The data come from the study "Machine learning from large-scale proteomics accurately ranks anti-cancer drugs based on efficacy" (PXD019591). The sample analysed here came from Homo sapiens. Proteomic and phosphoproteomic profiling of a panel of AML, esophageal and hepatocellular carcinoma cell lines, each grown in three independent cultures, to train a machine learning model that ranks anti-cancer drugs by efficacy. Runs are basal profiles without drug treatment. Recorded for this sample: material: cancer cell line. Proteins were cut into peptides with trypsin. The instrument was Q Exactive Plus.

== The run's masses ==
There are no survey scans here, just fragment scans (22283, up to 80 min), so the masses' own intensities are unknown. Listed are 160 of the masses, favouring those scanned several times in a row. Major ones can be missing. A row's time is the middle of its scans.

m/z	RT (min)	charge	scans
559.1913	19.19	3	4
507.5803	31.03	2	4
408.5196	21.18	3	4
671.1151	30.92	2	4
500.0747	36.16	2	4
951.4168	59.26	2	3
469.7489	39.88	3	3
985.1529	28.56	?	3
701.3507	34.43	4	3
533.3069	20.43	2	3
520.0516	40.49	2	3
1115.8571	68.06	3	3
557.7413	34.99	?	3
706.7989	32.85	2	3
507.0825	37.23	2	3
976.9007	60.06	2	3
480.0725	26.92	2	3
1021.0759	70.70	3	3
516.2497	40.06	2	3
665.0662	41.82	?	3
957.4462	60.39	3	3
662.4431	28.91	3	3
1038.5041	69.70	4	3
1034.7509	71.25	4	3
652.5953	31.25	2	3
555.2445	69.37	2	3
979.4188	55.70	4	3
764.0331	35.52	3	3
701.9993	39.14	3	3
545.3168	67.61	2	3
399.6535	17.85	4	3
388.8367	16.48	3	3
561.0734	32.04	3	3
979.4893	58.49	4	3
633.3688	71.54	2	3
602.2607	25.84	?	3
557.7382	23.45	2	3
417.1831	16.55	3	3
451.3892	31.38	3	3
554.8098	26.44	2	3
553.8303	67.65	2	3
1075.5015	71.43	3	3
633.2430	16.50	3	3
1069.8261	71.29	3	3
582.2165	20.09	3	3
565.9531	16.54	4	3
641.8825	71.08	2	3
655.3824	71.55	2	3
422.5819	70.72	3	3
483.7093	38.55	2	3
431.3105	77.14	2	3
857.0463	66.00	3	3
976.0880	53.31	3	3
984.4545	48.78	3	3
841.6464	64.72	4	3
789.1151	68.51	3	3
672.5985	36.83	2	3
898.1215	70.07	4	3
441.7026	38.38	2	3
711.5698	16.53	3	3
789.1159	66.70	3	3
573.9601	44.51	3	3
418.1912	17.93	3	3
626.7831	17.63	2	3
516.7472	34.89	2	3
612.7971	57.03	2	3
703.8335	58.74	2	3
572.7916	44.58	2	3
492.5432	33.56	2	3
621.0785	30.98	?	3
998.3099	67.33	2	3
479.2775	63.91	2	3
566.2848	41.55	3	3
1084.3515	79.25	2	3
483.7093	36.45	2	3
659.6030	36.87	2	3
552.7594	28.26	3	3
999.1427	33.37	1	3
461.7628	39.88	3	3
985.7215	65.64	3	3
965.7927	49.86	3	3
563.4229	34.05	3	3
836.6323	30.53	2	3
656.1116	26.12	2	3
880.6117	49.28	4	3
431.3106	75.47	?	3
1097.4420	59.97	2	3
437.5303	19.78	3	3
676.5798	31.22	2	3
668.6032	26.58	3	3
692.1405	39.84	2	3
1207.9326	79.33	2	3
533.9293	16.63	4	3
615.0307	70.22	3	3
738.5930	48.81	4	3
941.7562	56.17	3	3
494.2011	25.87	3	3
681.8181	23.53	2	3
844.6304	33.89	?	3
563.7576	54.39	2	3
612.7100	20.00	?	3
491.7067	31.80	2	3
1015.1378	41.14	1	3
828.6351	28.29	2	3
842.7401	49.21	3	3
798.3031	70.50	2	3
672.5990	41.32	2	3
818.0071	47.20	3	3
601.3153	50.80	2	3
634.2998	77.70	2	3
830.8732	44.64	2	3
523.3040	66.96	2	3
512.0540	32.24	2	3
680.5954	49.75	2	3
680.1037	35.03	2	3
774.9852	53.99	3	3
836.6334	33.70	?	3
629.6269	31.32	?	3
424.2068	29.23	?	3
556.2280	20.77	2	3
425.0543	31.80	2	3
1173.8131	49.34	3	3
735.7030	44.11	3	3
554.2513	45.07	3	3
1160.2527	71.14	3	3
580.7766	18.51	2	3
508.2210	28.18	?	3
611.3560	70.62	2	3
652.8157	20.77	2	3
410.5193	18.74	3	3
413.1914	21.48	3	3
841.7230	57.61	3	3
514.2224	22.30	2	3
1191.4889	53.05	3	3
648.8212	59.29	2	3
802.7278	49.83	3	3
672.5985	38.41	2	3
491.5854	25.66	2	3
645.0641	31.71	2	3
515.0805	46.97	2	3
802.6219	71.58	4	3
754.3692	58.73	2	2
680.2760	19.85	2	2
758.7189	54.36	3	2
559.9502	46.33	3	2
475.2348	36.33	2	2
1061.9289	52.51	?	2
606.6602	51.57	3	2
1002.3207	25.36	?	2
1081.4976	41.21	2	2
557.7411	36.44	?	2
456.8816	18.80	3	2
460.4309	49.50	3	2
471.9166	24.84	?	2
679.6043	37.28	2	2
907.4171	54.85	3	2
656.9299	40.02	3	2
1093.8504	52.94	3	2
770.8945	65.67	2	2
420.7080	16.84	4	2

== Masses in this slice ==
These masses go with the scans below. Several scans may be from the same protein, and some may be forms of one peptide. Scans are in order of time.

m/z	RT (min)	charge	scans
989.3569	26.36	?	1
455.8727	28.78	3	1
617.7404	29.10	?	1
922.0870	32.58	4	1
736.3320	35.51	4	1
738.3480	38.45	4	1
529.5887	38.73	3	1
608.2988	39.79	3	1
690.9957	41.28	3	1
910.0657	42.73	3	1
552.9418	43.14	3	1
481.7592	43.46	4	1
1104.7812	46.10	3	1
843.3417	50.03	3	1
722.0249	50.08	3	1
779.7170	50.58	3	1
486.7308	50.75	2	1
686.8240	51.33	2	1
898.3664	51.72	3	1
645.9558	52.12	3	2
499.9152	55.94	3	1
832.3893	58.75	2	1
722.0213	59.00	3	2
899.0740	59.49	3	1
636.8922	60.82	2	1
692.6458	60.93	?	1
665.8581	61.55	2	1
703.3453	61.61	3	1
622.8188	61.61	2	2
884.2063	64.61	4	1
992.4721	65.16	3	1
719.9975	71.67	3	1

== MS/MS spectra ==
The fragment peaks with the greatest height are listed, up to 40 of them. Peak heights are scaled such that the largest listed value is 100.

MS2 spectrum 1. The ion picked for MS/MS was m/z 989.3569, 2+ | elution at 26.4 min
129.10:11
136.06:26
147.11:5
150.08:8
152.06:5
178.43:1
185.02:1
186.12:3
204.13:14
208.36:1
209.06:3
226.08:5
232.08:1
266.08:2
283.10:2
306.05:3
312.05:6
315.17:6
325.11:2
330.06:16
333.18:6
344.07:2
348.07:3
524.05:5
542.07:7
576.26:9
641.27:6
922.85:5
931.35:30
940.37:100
Labelled peaks: 940.37 (parent-H3PO4²⁺), 204.13 (y2), 129.10 (y1-H2O), 576.26 (y5), 641.27 (y11-H3PO4²⁺), 333.18 (y3), 315.17 (y3-H2O), 226.08 (b2), 147.11 (y1), 209.06 (b2-NH3), 186.12 (y2-H2O), 266.08 (b3-NH3), 283.10 (b3)
Peptide call: (-17.03)-QNGSNDS(+79.97)DRYSDNEEGK 45%; or (-17.03)-QNGSNDSDRYS(+79.97)DNEEGK 40%; or another sequence or form 15%
From: Lamina-associated polypeptide 2, isoform alpha (TMPO, P42166), if the peptide is right

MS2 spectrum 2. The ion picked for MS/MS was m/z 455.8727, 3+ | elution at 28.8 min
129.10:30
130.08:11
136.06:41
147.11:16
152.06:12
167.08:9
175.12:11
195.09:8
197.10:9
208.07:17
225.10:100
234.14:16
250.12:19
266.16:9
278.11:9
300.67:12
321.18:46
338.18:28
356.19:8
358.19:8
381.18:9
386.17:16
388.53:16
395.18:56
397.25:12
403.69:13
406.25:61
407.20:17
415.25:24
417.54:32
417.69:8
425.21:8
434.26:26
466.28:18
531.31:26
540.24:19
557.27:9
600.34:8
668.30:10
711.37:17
Labelled peaks: 225.10 (b2), 321.18 (y3), 129.10 (y1-H2O), 338.18 (b3), 531.31 (y5), 434.26 (y4), 540.24 (b5), 407.20 (b4-H2O), 147.11 (y1), 234.14 (y2), 300.67 (y6-H3PO4²⁺), 130.08 (y1-NH3), 668.30 (b6), 197.10 (a2), 266.16 (y5²⁺), 417.69 (b8-H3PO4²⁺), 425.21 (b4), 600.34 (y6-H3PO4)
Peptide call: SHISDQS(+79.97)PLSSK 99%
From: Lamina-associated polypeptide 2, isoform alpha (TMPO, P42166)

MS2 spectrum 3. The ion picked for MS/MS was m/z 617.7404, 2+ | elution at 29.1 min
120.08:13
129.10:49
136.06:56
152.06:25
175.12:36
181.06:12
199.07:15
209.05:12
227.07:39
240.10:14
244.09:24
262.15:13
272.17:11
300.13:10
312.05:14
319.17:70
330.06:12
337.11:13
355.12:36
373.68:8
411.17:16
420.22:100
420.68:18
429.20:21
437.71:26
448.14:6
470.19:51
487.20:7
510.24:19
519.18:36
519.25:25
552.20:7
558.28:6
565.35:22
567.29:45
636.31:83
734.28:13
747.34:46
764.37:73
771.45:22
Labelled peaks: 420.22 (y4), 636.31 (y6-H3PO4), 764.37 (y7-H3PO4), 319.17 (y3), 567.29 (y5), 227.07 (b2-H2O), 175.12 (y1), 355.12 (b3-H2O), 244.09 (int(DQ)), 734.28 (y6), 262.15 (y2), 120.08 (imm. F)
Peptide call: EDQQS(+79.97)FTGSR 99%
From: Linker for activation of T-cells family member 2 (LAT2, Q9GZY6)

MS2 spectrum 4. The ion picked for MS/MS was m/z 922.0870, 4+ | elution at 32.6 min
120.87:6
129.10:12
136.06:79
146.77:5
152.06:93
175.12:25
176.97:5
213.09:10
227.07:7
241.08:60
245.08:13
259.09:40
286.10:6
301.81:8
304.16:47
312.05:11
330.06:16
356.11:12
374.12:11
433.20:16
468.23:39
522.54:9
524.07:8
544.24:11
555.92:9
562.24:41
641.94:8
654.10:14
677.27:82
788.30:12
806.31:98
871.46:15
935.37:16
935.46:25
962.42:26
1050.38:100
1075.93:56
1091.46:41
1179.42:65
Labelled peaks: 1050.38 (y8), 806.31 (y6), 677.27 (y5), 1179.42 (y9), 241.08 (int(EE-H2O)), 1075.93 (b19-H3PO4²⁺), 304.16 (y2), 562.24 (y4), 259.09 (int(EE)), 468.23 (b8²⁺), 935.46 (b8), 175.12 (y1), 935.37 (y7), 433.20 (y3), 245.08 (int(DE)), 788.30 (y6-H2O), 356.11 (int(DEE-H2O)), 544.24 (y4-H2O), 374.12 (int(DEE)), 227.07 (int(DE-H2O))
Peptide call: M(+15.99)HNLHGTKPPPS(+79.97)EGS(+79.97)DEEEEEEDEEDEEER 80%; or another sequence or form 20%
From: Glutamate-rich WD repeat-containing protein 1 (GRWD1, Q9BQ67), if the peptide is right

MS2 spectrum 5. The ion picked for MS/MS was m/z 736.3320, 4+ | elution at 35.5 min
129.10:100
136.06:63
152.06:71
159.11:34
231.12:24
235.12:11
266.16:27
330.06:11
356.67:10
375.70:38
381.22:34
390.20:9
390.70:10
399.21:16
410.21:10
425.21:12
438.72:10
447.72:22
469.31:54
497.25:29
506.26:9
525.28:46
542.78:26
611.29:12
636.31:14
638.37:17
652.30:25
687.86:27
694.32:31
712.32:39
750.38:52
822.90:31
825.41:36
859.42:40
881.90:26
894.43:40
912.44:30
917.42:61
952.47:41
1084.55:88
Labelled peaks: 129.10 (y1-H2O), 1084.55 (y11-H3PO4), 917.42 (y18-H3PO4²⁺), 750.38 (y7), 525.28 (y5), 894.43 (b8-H2O), 712.32 (b6), 375.70 (y7²⁺), 825.41 (b7), 381.22 (y3), 694.32 (b6-H2O), 912.44 (b8), 497.25 (b9-H2O²⁺), 266.16 (b2), 881.90 (y17-H3PO4²⁺), 542.78 (y11-H3PO4²⁺), 652.30 (b18³⁺), 447.72 (b8-H2O²⁺), 636.31 (y6-NH3), 425.21 (int(SSLH)), 235.12 (int(PH)), 410.21 (y8-H3PO4²⁺), 356.67 (b6²⁺), 506.26 (b9²⁺)
Peptide call: KHTEDTISVASSLHSS(+79.97)PPAS(+79.97)PQGSPHK 70%; or KHTEDTISVASSLHS(+79.97)SPPAS(+79.97)PQGSPHK 15%; or KHTEDTISVASS(+79.97)LHSSPPAS(+79.97)PQGSPHK 5%; or KHTEDTISVAS(+79.97)SLHSSPPAS(+79.97)PQGSPHK 5%
From: Rap guanine nucleotide exchange factor 6 (RAPGEF6, Q8TEU7)

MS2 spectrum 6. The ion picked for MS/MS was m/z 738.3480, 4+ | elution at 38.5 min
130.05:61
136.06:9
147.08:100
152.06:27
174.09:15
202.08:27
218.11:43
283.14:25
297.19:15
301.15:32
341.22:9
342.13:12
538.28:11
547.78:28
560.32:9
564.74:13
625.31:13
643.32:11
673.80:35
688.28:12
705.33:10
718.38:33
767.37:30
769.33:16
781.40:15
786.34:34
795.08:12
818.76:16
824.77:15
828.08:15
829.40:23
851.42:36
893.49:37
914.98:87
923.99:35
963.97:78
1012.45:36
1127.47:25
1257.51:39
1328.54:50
Labelled peaks: 963.97 (y18-H3PO4²⁺), 893.49 (y8), 718.38 (y13-H3PO4²⁺), 301.15 (b3), 767.37 (y13²⁺), 202.08 (b2), 283.14 (b3-H2O), 174.09 (a2), 297.19 (int(PAK)), 560.32 (y5)
Peptide call: NSVAGSNPAKPGLGS(+79.97)PGRYS(+79.97)PVHGSQLR 50%; or NSVAGS(+79.97)NPAKPGLGSPGRYS(+79.97)PVHGSQLR 10%; or another sequence or form 40%
From: Ankyrin repeat and LEM domain-containing protein 2 (ANKLE2, Q86XL3), if the peptide is right

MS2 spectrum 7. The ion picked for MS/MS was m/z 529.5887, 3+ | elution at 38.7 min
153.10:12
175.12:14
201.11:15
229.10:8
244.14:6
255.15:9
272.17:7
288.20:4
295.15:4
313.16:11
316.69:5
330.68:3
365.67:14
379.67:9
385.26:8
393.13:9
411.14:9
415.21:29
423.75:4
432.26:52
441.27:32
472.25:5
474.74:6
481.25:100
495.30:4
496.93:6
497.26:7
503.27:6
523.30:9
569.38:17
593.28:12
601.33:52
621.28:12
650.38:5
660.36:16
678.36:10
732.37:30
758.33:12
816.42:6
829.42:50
Labelled peaks: 601.33 (y5), 829.42 (y7), 732.37 (y6), 415.21 (y7²⁺), 660.36 (b6-H3PO4), 201.11 (int(PM-CO)), 175.12 (y1), 621.28 (b5), 758.33 (b6), 593.28 (a5), 313.16 (b3-H3PO4), 379.67 (b6²⁺), 411.14 (b3), 255.15 (y2-NH3), 393.13 (b3-H2O), 523.30 (b5-H3PO4), 385.26 (y3), 229.10 (int(PM)), 497.26 (parent-H3PO4³⁺ iso1), 272.17 (y2), 244.14 (b2), 496.93 (parent-H3PO4³⁺), 474.74 (y8-H2O²⁺), 330.68 (b6-H3PO4²⁺)
Peptide call: SRS(+79.97)PLHPMSEIPR 95%
From: E3 ubiquitin-protein ligase RLIM (RLIM, Q9NVW2)

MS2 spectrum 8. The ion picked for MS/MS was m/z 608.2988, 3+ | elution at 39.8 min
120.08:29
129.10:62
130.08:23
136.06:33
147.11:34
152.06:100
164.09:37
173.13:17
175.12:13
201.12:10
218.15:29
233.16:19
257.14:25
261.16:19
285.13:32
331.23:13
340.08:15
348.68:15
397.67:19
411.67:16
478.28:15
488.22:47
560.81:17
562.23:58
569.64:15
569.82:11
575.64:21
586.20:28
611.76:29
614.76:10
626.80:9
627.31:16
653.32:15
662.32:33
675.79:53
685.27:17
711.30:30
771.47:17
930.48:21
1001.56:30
Labelled peaks: 129.10 (y1-H2O), 562.23 (b9²⁺), 675.79 (b11²⁺), 488.22 (b4-H3PO4), 147.11 (y1), 662.32 (b12-H3PO4²⁺), 1001.56 (y10), 120.08 (imm. F), 218.15 (y2), 611.76 (b10²⁺), 586.20 (b4), 130.08 (y1-NH3), 575.64 (parent-H3PO4³⁺), 685.27 (b5), 771.47 (y8), 560.81 (y11-H2O²⁺), 411.67 (b6²⁺), 331.23 (y3), 569.82 (y11²⁺), 201.12 (y2-NH3), 626.80 (b11-H3PO4²⁺)
Peptide call: FRS(+79.97)DVHTEAVQAALAK 99%
From: Disco-interacting protein 2 homolog A (DIP2A, Q14689)

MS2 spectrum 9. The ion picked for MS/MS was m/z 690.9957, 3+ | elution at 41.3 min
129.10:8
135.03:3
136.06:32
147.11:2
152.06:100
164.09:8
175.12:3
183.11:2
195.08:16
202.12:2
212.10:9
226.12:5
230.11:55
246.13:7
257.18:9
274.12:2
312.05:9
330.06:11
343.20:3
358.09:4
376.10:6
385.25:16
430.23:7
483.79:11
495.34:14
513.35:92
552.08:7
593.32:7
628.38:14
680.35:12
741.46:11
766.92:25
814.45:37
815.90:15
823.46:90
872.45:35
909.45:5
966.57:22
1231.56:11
Labelled peaks: 513.35 (y4), 230.11 (b2), 872.45 (y15-H3PO4²⁺), 966.57 (y8), 815.90 (y14-H3PO4²⁺), 495.34 (y4-H2O), 628.38 (y5), 483.79 (y8²⁺), 741.46 (y6), 257.18 (y4²⁺), 212.10 (b2-H2O), 129.10 (y1-H2O), 430.23 (b4), 343.20 (b3), 147.11 (y1), 202.12 (a2)
Peptide call: TQLSQGRS(+79.97)S(+79.97)PQLDPLRK 70%; or TQLS(+79.97)QGRSS(+79.97)PQLDPLRK 25%; or TQLS(+79.97)QGRS(+79.97)SPQLDPLRK 5%
From: Protein LSM14 homolog A (LSM14A, Q8ND56)

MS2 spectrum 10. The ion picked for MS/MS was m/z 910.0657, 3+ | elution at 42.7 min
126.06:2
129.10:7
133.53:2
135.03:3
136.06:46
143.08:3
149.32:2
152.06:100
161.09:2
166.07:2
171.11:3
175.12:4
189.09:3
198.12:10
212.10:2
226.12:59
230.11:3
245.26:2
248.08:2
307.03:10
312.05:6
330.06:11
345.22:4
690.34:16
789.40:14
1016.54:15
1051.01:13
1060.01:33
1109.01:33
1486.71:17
Labelled peaks: 1109.01 (y21-H3PO4²⁺), 1486.71 (y14), 690.34 (y6), 1016.54 (y9), 789.40 (y7), 345.22 (y3), 175.12 (y1), 189.09 (b2), 161.09 (a2)
Peptide call: STPQPPS(+79.97)GKTT(+79.97)PNSGDVQVTEDAVR 40%; or STPQPPSGKT(+79.97)T(+79.97)PNSGDVQVTEDAVR 15%; or STPQPPSGKTT(+79.97)PNS(+79.97)GDVQVTEDAVR 10%; or STPQPPS(+79.97)GKT(+79.97)TPNSGDVQVTEDAVR 10%; or another sequence or form 25%
From: General transcription factor IIF subunit 1 (GTF2F1, P35269), if the peptide is right

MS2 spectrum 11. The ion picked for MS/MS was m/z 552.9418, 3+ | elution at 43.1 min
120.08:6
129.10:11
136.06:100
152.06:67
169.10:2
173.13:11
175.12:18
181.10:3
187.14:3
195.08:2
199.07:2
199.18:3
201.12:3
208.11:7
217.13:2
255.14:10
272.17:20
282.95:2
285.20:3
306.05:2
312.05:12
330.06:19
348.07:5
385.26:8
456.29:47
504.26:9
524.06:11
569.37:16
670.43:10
Labelled peaks: 456.29 (y4), 272.17 (y2), 175.12 (y1), 569.37 (y5), 670.43 (y6), 255.14 (y2-NH3), 385.26 (y3), 120.08 (imm. F), 285.20 (b2)
Peptide call: RKS(+79.97)FDASDTLALPR 50%; or RKSFDAS(+79.97)DTLALPR 45%
From: Migration and invasion-inhibitory protein (MIIP, Q5JXC2)

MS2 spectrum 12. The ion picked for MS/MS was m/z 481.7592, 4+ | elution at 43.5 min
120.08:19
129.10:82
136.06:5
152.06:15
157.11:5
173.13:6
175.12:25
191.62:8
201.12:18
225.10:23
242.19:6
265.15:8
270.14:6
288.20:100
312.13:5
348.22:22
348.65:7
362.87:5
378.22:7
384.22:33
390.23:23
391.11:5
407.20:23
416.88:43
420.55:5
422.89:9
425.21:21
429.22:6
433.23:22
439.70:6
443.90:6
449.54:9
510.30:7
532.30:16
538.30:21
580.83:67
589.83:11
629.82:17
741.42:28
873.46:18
Labelled peaks: 288.20 (y2), 580.83 (y10-H3PO4²⁺), 741.42 (y6), 175.12 (y1), 225.10 (b2), 407.20 (b4-H2O), 425.21 (b4), 538.30 (b5), 201.12 (int(SI)), 629.82 (y10²⁺), 532.30 (y9-H3PO4²⁺), 510.30 (a5), 173.13 (int(SI-CO)), 242.19 (int(LK)), 312.13 (b3), 157.11 (y1-H2O)
Peptide call: HSSILKPPRS(+79.97)PLQDLR 99%
From: Outer kinetochore KNL1 complex subunit KNL1 (KNL1, Q8NG31)

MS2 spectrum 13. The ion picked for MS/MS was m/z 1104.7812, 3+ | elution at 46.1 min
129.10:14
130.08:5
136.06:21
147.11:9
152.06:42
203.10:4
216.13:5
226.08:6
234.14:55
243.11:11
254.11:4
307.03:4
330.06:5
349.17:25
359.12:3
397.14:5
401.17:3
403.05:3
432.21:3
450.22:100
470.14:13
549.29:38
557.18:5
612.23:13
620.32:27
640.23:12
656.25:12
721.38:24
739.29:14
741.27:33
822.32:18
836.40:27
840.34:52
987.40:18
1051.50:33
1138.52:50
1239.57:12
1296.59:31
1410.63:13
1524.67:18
Labelled peaks: 450.22 (y4), 234.14 (y2), 1138.52 (y11), 549.29 (y5), 1051.50 (y10), 1296.59 (y13), 836.40 (y8), 620.32 (y6), 349.17 (y3), 721.38 (y7), 1524.67 (y15), 129.10 (y1-H2O), 1410.63 (y14), 1239.57 (y12), 243.11 (int(NQ)), 147.11 (y1), 216.13 (y2-H2O), 130.08 (y1-NH3), 203.10 (b2), 432.21 (y4-H2O), 359.12 (int(EDN)), 401.17 (b4-H3PO4)
Peptide call: TTS(+79.97)EDNEVFGEADANQNNGTSSQDTAVTDSK 85%; or TT(+79.97)SEDNEVFGEADANQNNGTSSQDTAVTDSK 10%
From: Myelin basic protein (MBP, P02686)

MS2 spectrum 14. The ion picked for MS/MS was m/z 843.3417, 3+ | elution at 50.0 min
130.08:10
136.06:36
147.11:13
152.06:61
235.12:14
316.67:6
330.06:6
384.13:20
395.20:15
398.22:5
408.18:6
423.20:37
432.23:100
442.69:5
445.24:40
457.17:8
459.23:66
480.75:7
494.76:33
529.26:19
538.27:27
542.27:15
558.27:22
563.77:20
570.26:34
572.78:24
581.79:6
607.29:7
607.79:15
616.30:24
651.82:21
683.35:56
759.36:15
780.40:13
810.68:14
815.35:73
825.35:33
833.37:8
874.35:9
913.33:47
Labelled peaks: 432.23 (y4), 815.35 (y8-H3PO4), 459.23 (b8²⁺), 683.35 (b6), 913.33 (y8), 423.20 (b4), 570.26 (b5), 494.76 (b9²⁺), 538.27 (b10²⁺), 572.78 (b11-H3PO4²⁺), 616.30 (b12-H3PO4²⁺), 558.27 (y6-H3PO4), 651.82 (b13-H3PO4²⁺), 529.26 (b10-H2O²⁺), 759.36 (b15-H3PO4²⁺), 395.20 (a4), 542.27 (a5), 810.68 (parent-H3PO4³⁺), 235.12 (int(PH)), 780.40 (b7), 147.11 (y1), 130.08 (y1-NH3), 874.35 (y17-H3PO4²⁺), 457.17 (y8²⁺), 408.18 (y8-H3PO4²⁺), 398.22 (int(LHF))
Peptide call: DGLHFLPHASS(+79.97)SAQSPC(+57.02)GS(+79.97)PGMK 45%; or DGLHFLPHAS(+79.97)SSAQSPC(+57.02)GS(+79.97)PGMK 35%; or DGLHFLPHASSS(+79.97)AQSPC(+57.02)GS(+79.97)PGMK 15%
From: Girdin (CCDC88A, Q3V6T2)

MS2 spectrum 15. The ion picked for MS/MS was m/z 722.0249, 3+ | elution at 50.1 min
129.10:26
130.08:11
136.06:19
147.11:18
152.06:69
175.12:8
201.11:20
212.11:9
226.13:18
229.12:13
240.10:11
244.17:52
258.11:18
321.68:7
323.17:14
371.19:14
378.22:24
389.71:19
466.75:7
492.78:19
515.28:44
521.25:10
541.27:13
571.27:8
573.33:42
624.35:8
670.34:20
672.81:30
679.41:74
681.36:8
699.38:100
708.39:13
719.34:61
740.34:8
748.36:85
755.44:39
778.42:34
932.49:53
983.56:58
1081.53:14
Labelled peaks: 129.10 (b2²⁺), 147.11 (y1), 1081.53 (y10), 541.27 (y10²⁺), 130.08 (y1-NH3), 681.36 (y6), 624.35 (y5), 571.27 (b4)
Peptide call: KKY(+79.97)AALVVEPTSDGNYVTK selected as M+1 40%; or another sequence or form 60%
From: DNA polymerase alpha catalytic subunit (POLA1, P09884), if the peptide is right

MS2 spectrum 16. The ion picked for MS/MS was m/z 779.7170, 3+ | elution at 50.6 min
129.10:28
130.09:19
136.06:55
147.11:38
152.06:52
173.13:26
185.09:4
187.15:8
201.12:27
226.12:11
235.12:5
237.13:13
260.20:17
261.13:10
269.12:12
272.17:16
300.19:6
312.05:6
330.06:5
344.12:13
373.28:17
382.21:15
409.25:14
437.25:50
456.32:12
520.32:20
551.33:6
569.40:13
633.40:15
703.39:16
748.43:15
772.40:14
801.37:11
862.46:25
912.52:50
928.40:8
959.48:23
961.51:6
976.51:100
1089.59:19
Labelled peaks: -
Peptide call: no reliable match

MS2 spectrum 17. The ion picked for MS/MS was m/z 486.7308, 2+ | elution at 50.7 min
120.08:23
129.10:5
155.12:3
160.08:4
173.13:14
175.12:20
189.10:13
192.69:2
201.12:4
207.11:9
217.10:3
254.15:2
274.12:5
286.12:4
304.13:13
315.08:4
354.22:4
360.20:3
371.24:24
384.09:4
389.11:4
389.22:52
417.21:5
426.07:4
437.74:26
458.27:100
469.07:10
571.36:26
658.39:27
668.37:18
Labelled peaks: 458.27 (y4), 658.39 (y6), 571.36 (y5), 437.74 (parent-H3PO4²⁺), 371.24 (y3), 120.08 (imm. F), 175.12 (y1), 173.13 (int(SI-CO)), 304.13 (b3-H3PO4), 417.21 (b4-H3PO4), 384.09 (b3-H2O), 354.22 (y3-NH3), 315.08 (b2), 201.12 (int(SI)), 217.10 (b2-H3PO4)
Peptide call: S(+79.97)FSISPVR 99%
From: Protein SON (SON, P18583)

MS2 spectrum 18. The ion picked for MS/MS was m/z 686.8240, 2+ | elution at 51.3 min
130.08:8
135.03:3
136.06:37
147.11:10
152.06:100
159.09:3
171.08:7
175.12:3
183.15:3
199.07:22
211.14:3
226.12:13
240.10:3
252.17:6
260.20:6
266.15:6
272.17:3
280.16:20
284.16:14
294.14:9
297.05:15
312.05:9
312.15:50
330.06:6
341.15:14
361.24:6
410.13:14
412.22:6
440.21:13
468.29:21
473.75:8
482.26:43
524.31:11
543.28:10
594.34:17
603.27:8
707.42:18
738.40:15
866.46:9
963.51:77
Labelled peaks: 963.51 (y8), 312.15 (b3-H3PO4), 482.26 (y8²⁺), 199.07 (b2-H3PO4), 738.40 (y6), 297.05 (b2), 341.15 (int(PQD)), 410.13 (b3), 440.21 (int(PQDV)), 226.12 (int(PQ)), 524.31 (y4), 147.11 (y1), 866.46 (y7), 603.27 (int(PQDVY)), 473.75 (y8-NH3²⁺), 361.24 (y3), 260.20 (y2), 183.15 (int(LP-CO)), 211.14 (int(LP))
Peptide call: S(+79.97)ELPQDVYTIK 99%
From: Serine/threonine-protein phosphatase 2A 56 kDa regulatory subunit delta isoform (PPP2R5D, Q14738)

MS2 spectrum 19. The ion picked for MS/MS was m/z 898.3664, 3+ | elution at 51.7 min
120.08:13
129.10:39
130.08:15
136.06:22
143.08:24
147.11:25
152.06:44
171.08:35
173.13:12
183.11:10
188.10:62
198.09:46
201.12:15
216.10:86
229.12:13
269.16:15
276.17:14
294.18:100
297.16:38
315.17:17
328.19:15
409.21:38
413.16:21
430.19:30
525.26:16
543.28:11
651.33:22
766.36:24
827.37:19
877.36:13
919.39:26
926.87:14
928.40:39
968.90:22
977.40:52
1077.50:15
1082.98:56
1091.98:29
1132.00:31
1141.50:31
Labelled peaks: 294.18 (y2), 216.10 (b2), 188.10 (a2), 198.09 (b2-H2O), 129.10 (y1-H2O), 409.21 (y3), 297.16 (b3-H2O), 430.19 (b4), 147.11 (y1), 766.36 (y6), 651.33 (y5), 413.16 (b4-NH3), 315.17 (b3), 525.26 (b5-H2O), 328.19 (int(VDL)), 130.08 (y1-NH3), 201.12 (int(TV)), 276.17 (y2-H2O), 926.87 (y15-H3PO4²⁺), 229.12 (int(DL)), 120.08 (imm. F), 173.13 (int(TV-CO)), 543.28 (b5), 183.11 (int(TV-H2O))
Peptide call: NTVDLVTTC(+57.02)HIHS(+79.97)S(+79.97)SDDEIDFK 35%; or NTVDLVTTC(+57.02)HIHS(+79.97)SS(+79.97)DDEIDFK 25%; or NTVDLVTTC(+57.02)HIHSS(+79.97)S(+79.97)DDEIDFK 20%; or NTVDLVTT(+79.97)C(+57.02)HIHS(+79.97)SSDDEIDFK 10%
From: Serine/threonine-protein phosphatase 6 regulatory subunit 3 (PPP6R3, Q5H9R7)

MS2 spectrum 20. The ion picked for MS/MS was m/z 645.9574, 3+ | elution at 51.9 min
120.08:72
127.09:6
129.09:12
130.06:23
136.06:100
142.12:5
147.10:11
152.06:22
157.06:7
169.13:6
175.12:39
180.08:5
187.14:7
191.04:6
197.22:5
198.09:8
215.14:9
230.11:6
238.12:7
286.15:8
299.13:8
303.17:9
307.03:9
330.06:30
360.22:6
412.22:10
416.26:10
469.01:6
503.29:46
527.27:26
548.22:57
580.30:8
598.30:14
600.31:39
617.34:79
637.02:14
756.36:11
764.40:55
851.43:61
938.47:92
Labelled peaks: 938.47 (y8), 617.34 (y5), 120.08 (imm. F), 851.43 (y7), 764.40 (y6), 503.29 (y4), 600.31 (y5-NH3), 175.12 (y1), 598.30 (b5-H3PO4), 412.22 (b4-H3PO4), 416.26 (y3), 215.14 (b2), 303.17 (y2), 286.15 (y2-NH3), 187.14 (a2), 230.11 (int(TQ))
Peptide call: LTQS(+79.97)WSSQSSFNSLQR 60%; or LTQSWSS(+79.97)QSSFNSLQR 20%; or LTQSWS(+79.97)SQSSFNSLQR 15%
From: Protein C-ets-1 (ETS1, P14921)

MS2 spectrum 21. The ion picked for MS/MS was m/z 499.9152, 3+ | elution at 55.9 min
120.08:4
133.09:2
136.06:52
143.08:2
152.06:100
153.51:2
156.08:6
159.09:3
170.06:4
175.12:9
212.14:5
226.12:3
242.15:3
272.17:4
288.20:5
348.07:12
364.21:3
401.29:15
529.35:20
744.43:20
Labelled peaks: 744.43 (y6), 529.35 (y4), 401.29 (y3), 175.12 (y1), 288.20 (y2), 364.21 (y6-NH3²⁺)
Peptide call: S(+79.97)TVAESVSQQILR 35%; or STVAES(+79.97)VSQQILR 30%; or ST(+79.97)VAESVSQQILR 25%
From: Active regulator of SIRT1 (RPS19BP1, Q86WX3)

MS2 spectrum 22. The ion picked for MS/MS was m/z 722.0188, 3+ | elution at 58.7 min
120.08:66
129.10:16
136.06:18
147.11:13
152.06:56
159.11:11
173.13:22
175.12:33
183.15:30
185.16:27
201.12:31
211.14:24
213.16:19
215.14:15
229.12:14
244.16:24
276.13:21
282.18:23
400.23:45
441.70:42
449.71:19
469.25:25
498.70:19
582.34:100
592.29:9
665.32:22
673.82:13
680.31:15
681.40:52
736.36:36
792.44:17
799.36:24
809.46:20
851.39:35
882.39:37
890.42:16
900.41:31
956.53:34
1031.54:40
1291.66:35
Labelled peaks: 582.34 (y5-H3PO4), 120.08 (imm. F), 681.40 (y6-H3PO4), 400.23 (y3), 882.39 (b8-H2O), 956.53 (y8-H3PO4), 175.12 (y1), 900.41 (b8), 183.15 (int(PL-CO)), 185.16 (int(VI-CO)), 469.25 (y4-H3PO4), 799.36 (b7), 211.14 (int(PL)), 276.13 (int(FQ)), 809.46 (y7-H3PO4), 213.16 (int(VI)), 890.42 (y7-NH3), 680.31 (y5)
Peptide call: TPNTEQQTPLFQVIS(+79.97)PQR 99%
From: mRNA-decapping enzyme 1B (DCP1B, Q8IZD4)

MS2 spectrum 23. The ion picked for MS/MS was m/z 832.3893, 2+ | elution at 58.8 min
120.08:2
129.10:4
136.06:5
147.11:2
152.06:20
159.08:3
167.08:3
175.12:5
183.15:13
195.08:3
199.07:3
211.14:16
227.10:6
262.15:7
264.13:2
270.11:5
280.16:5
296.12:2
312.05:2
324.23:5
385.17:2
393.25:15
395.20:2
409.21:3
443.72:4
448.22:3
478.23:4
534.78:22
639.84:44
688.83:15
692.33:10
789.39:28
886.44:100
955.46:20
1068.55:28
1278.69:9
Labelled peaks: 886.44 (y8), 639.84 (y12-H3PO4²⁺), 789.39 (y7), 1068.55 (y10-H3PO4), 534.78 (y10-H3PO4²⁺), 955.46 (y9-H3PO4), 211.14 (int(PL)), 688.83 (y12²⁺), 183.15 (int(PL-CO)), 692.33 (y6), 1278.69 (y12-H3PO4), 262.15 (y2), 227.10 (int(EP)), 324.23 (int(PLL)), 270.11 (b3-H2O), 175.12 (y1), 478.23 (y9-H3PO4²⁺), 443.72 (y8²⁺), 448.22 (y4), 159.08 (b2), 395.20 (y7²⁺), 385.17 (b4), 120.08 (imm. F)
Peptide call: ASEPLLS(+79.97)PPPFGESR 99%
From: Histone-lysine N-methyltransferase 2D (KMT2D, O14686)

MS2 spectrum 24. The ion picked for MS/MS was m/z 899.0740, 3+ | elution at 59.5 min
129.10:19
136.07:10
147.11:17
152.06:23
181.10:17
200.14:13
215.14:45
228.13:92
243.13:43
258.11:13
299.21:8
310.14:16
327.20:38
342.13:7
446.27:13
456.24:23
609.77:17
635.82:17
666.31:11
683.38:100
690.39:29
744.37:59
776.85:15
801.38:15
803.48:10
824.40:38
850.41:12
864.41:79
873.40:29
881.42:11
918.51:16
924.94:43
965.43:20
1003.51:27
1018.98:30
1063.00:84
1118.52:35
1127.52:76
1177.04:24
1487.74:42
Labelled peaks: 744.37 (y13²⁺), 215.14 (a2), 243.13 (b2), 1487.74 (y13), 690.39 (y6), 129.10 (y1-H2O), 147.11 (y1), 918.51 (y8), 446.27 (y4), 850.41 (y15-H3PO4²⁺), 803.48 (y7), 342.13 (int(PED))
Peptide call: IESDVQEPT(+79.97)EPEDDLDIMLGNKK 75%; or IES(+79.97)DVQEPTEPEDDLDIMLGNKK 15%
From: Eukaryotic translation initiation factor 2 subunit 2 (EIF2S2, P20042)

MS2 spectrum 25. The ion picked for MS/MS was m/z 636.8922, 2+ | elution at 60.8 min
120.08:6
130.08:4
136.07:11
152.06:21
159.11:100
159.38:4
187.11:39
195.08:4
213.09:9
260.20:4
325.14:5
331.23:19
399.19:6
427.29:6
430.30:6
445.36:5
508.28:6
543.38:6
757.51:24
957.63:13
Labelled peaks: 159.11 (a2), 187.11 (b2), 757.51 (y7), 331.23 (y3), 957.63 (y9), 430.30 (y4), 543.38 (y5), 399.19 (b4-H2O), 427.29 (int(VTLL)), 130.08 (y1-NH3), 260.20 (y2)
Peptide call: SVETVTLLVALK 99%
From: Serine/threonine-protein phosphatase 2A catalytic subunit alpha isoform (PPP2CA, P67775) (or a close relative)

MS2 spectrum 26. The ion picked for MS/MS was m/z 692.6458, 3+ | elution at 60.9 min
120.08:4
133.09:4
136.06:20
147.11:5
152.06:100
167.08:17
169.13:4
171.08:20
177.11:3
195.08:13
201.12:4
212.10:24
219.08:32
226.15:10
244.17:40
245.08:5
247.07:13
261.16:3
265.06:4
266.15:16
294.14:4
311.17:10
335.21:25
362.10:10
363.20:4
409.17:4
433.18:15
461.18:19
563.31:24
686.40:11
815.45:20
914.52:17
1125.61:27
Labelled peaks: 244.17 (y2), 219.08 (a2), 1125.61 (y10), 563.31 (y10²⁺), 815.45 (y7), 461.18 (int(PS(+79.97)PV)), 914.52 (y8), 247.07 (b2), 686.40 (y6), 362.10 (b3), 226.15 (y2-H2O), 311.17 (int(VPN)), 147.11 (y1)
Peptide call: DMDEPS(+79.97)PVPNVEEVTLPK 90%
From: SWI/SNF complex subunit SMARCC2 (SMARCC2, Q8TAQ2)

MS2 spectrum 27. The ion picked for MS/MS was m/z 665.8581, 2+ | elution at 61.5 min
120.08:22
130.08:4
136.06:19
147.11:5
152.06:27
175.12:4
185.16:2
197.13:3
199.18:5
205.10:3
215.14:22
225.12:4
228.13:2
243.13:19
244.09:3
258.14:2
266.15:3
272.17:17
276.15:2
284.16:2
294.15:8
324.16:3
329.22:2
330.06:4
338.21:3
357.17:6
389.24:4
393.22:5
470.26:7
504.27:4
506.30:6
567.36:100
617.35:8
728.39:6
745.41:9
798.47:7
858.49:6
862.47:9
Labelled peaks: -
Peptide call: no peptide assigned

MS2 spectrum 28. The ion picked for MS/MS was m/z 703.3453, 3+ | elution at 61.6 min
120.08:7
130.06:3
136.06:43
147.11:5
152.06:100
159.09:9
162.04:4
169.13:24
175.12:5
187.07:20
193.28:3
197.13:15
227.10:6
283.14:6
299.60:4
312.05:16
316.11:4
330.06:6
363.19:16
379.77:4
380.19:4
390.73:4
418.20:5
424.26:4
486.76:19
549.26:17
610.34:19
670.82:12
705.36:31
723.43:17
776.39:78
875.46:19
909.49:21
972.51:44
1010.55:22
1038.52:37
Labelled peaks: 776.39 (y7), 972.51 (y9), 1038.52 (b9-H3PO4), 705.36 (y6), 169.13 (int(PV-CO)), 909.49 (b8-H3PO4), 187.07 (int(GE)), 610.34 (b5-H3PO4), 875.46 (y8), 486.76 (y9²⁺), 723.43 (b6-H3PO4), 549.26 (y4), 363.19 (y3), 197.13 (int(PV)), 120.08 (b2-NH3²⁺), 227.10 (int(EP)), 147.11 (y1), 390.73 (b7-H3PO4²⁺), 380.19 (y7-NH3²⁺), 424.26 (b4-H3PO4), 316.11 (int(GEE))
Peptide call: VRVS(+79.97)WLGEEPVAGVWSEK 99%
From: Glutamate-rich WD repeat-containing protein 1 (GRWD1, Q9BQ67)

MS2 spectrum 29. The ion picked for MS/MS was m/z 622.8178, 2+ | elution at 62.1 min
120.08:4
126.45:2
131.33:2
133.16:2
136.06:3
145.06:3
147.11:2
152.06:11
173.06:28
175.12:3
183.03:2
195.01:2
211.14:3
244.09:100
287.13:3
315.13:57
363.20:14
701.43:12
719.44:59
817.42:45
Labelled peaks: -
Peptide call: unknown

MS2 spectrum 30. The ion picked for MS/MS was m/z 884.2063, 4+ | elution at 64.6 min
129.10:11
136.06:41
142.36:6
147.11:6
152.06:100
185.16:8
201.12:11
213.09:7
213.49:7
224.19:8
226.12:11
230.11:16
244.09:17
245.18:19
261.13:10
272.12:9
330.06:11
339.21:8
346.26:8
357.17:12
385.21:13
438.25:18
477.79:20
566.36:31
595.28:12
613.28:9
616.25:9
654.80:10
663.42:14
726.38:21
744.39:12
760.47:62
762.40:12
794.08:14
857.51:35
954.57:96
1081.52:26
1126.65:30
Labelled peaks: 954.57 (y9), 760.47 (y7), 857.51 (y8), 566.36 (y5), 1126.65 (y11), 1081.52 (y20²⁺), 477.79 (y9²⁺), 663.42 (y6), 744.39 (b7-H2O), 762.40 (b7), 129.10 (y1-H2O), 201.12 (int(LS)), 261.13 (b2), 272.12 (int(GVD)), 147.11 (y1)
Peptide call: IM(+15.99)TTLSVLLGVDLGSM(+15.99)DEEEEIATPPPPPPPKK 90%
From: Stress-induced-phosphoprotein 1 (STIP1, P31948)

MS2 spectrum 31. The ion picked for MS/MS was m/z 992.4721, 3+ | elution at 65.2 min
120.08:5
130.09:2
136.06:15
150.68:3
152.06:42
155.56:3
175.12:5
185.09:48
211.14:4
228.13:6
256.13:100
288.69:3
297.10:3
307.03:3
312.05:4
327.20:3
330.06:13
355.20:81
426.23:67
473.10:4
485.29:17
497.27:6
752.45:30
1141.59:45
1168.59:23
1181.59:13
Labelled peaks: 256.13 (b3), 355.20 (b4), 426.23 (b5), 185.09 (b2), 752.45 (y7), 485.29 (y4), 228.13 (a3), 497.27 (b6), 175.12 (y1), 211.14 (int(PL)), 327.20 (a4)
Peptide call: (+42.01)-AAAVAAPLAAGGEEAAATTS(+79.97)VPGS(+79.97)PGLPGRR 50%; or (+42.01)-AAAVAAPLAAGGEEAAATT(+79.97)SVPGS(+79.97)PGLPGRR 15%; or (+42.01)-AAAVAAPLAAGGEEAAAT(+79.97)TSVPGS(+79.97)PGLPGRR 15%; or another sequence or form 20%
From: Leucine-rich repeat and calponin homology domain-containing protein 4 (LRCH4, O75427)

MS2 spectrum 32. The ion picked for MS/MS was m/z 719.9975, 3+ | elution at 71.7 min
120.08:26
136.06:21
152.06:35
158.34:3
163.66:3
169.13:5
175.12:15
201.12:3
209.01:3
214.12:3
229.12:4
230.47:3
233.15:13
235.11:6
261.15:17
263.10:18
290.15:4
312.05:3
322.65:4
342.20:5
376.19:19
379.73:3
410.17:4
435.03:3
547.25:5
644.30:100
Labelled peaks: 644.30 (y5), 120.08 (imm. F), 376.19 (b3), 263.10 (b2), 175.12 (y1), 235.11 (a2), 547.25 (y4), 342.20 (int(DLL)), 229.12 (int(DL)), 290.15 (y2), 322.65 (y5²⁺), 201.12 (int(DL-CO))
Peptide call: FDLLFIM(+15.99)LDQM(+15.99)DPEQDR 90%
From: DNA replication licensing factor MCM3 (MCM3, P25205)

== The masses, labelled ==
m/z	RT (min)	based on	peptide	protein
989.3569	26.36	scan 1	(-17.03)-QNGSNDS(+79.97)DRYSDNEEGK (only a guess)	TMPO, if the peptide is right
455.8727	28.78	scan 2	SHISDQS(+79.97)PLSSK	TMPO
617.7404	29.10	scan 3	EDQQS(+79.97)FTGSR	LAT2
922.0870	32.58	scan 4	M(+15.99)HNLHGTKPPPS(+79.97)EGS(+79.97)DEEEEEEDEEDEEER (uncertain)	GRWD1, if the peptide is right
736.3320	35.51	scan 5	KHTEDTISVASSLHSS(+79.97)PPAS(+79.97)PQGSPHK (site uncertain)	RAPGEF6
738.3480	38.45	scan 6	NSVAGSNPAKPGLGS(+79.97)PGRYS(+79.97)PVHGSQLR (only a guess)	ANKLE2, if the peptide is right
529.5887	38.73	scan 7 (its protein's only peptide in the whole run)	SRS(+79.97)PLHPMSEIPR	RLIM (rests on one peptide)
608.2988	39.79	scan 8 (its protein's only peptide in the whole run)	FRS(+79.97)DVHTEAVQAALAK	DIP2A (rests on one peptide)
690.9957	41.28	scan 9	TQLSQGRS(+79.97)S(+79.97)PQLDPLRK (site uncertain)	LSM14A
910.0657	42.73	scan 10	STPQPPS(+79.97)GKTT(+79.97)PNSGDVQVTEDAVR (only a guess)	GTF2F1, if the peptide is right
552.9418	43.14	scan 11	RKS(+79.97)FDASDTLALPR (site uncertain)	MIIP
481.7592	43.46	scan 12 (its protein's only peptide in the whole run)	HSSILKPPRS(+79.97)PLQDLR	KNL1 (rests on one peptide)
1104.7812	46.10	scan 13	TTS(+79.97)EDNEVFGEADANQNNGTSSQDTAVTDSK (site uncertain)	MBP
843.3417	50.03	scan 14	DGLHFLPHASS(+79.97)SAQSPC(+57.02)GS(+79.97)PGMK (site uncertain)	CCDC88A
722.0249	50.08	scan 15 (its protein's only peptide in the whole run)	KKY(+79.97)AALVVEPTSDGNYVTK selected as M+1 (only a guess)	POLA1, if the peptide is right (rests on one peptide)
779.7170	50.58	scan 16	unlabelled	-
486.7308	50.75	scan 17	S(+79.97)FSISPVR	SON
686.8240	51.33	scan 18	S(+79.97)ELPQDVYTIK	PPP2R5D
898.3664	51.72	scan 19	NTVDLVTTC(+57.02)HIHS(+79.97)S(+79.97)SDDEIDFK (site uncertain)	PPP6R3
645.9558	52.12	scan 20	LTQS(+79.97)WSSQSSFNSLQR (site uncertain)	ETS1
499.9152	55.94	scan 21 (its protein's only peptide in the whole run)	S(+79.97)TVAESVSQQILR (site uncertain)	RPS19BP1 (rests on one peptide)
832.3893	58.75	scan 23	ASEPLLS(+79.97)PPPFGESR	KMT2D
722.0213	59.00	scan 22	TPNTEQQTPLFQVIS(+79.97)PQR	DCP1B
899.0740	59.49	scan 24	IESDVQEPT(+79.97)EPEDDLDIMLGNKK (site uncertain)	EIF2S2
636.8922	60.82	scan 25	SVETVTLLVALK	PPP2CA (or a close relative)
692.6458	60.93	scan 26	DMDEPS(+79.97)PVPNVEEVTLPK	SMARCC2
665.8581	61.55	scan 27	unlabelled	-
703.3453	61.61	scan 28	VRVS(+79.97)WLGEEPVAGVWSEK	GRWD1
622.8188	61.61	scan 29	unlabelled	-
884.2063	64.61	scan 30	IM(+15.99)TTLSVLLGVDLGSM(+15.99)DEEEEIATPPPPPPPKK	STIP1
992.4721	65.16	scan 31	(+42.01)-AAAVAAPLAAGGEEAAATTS(+79.97)VPGS(+79.97)PGLPGRR (site uncertain)	LRCH4
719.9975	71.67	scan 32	FDLLFIM(+15.99)LDQM(+15.99)DPEQDR	MCM3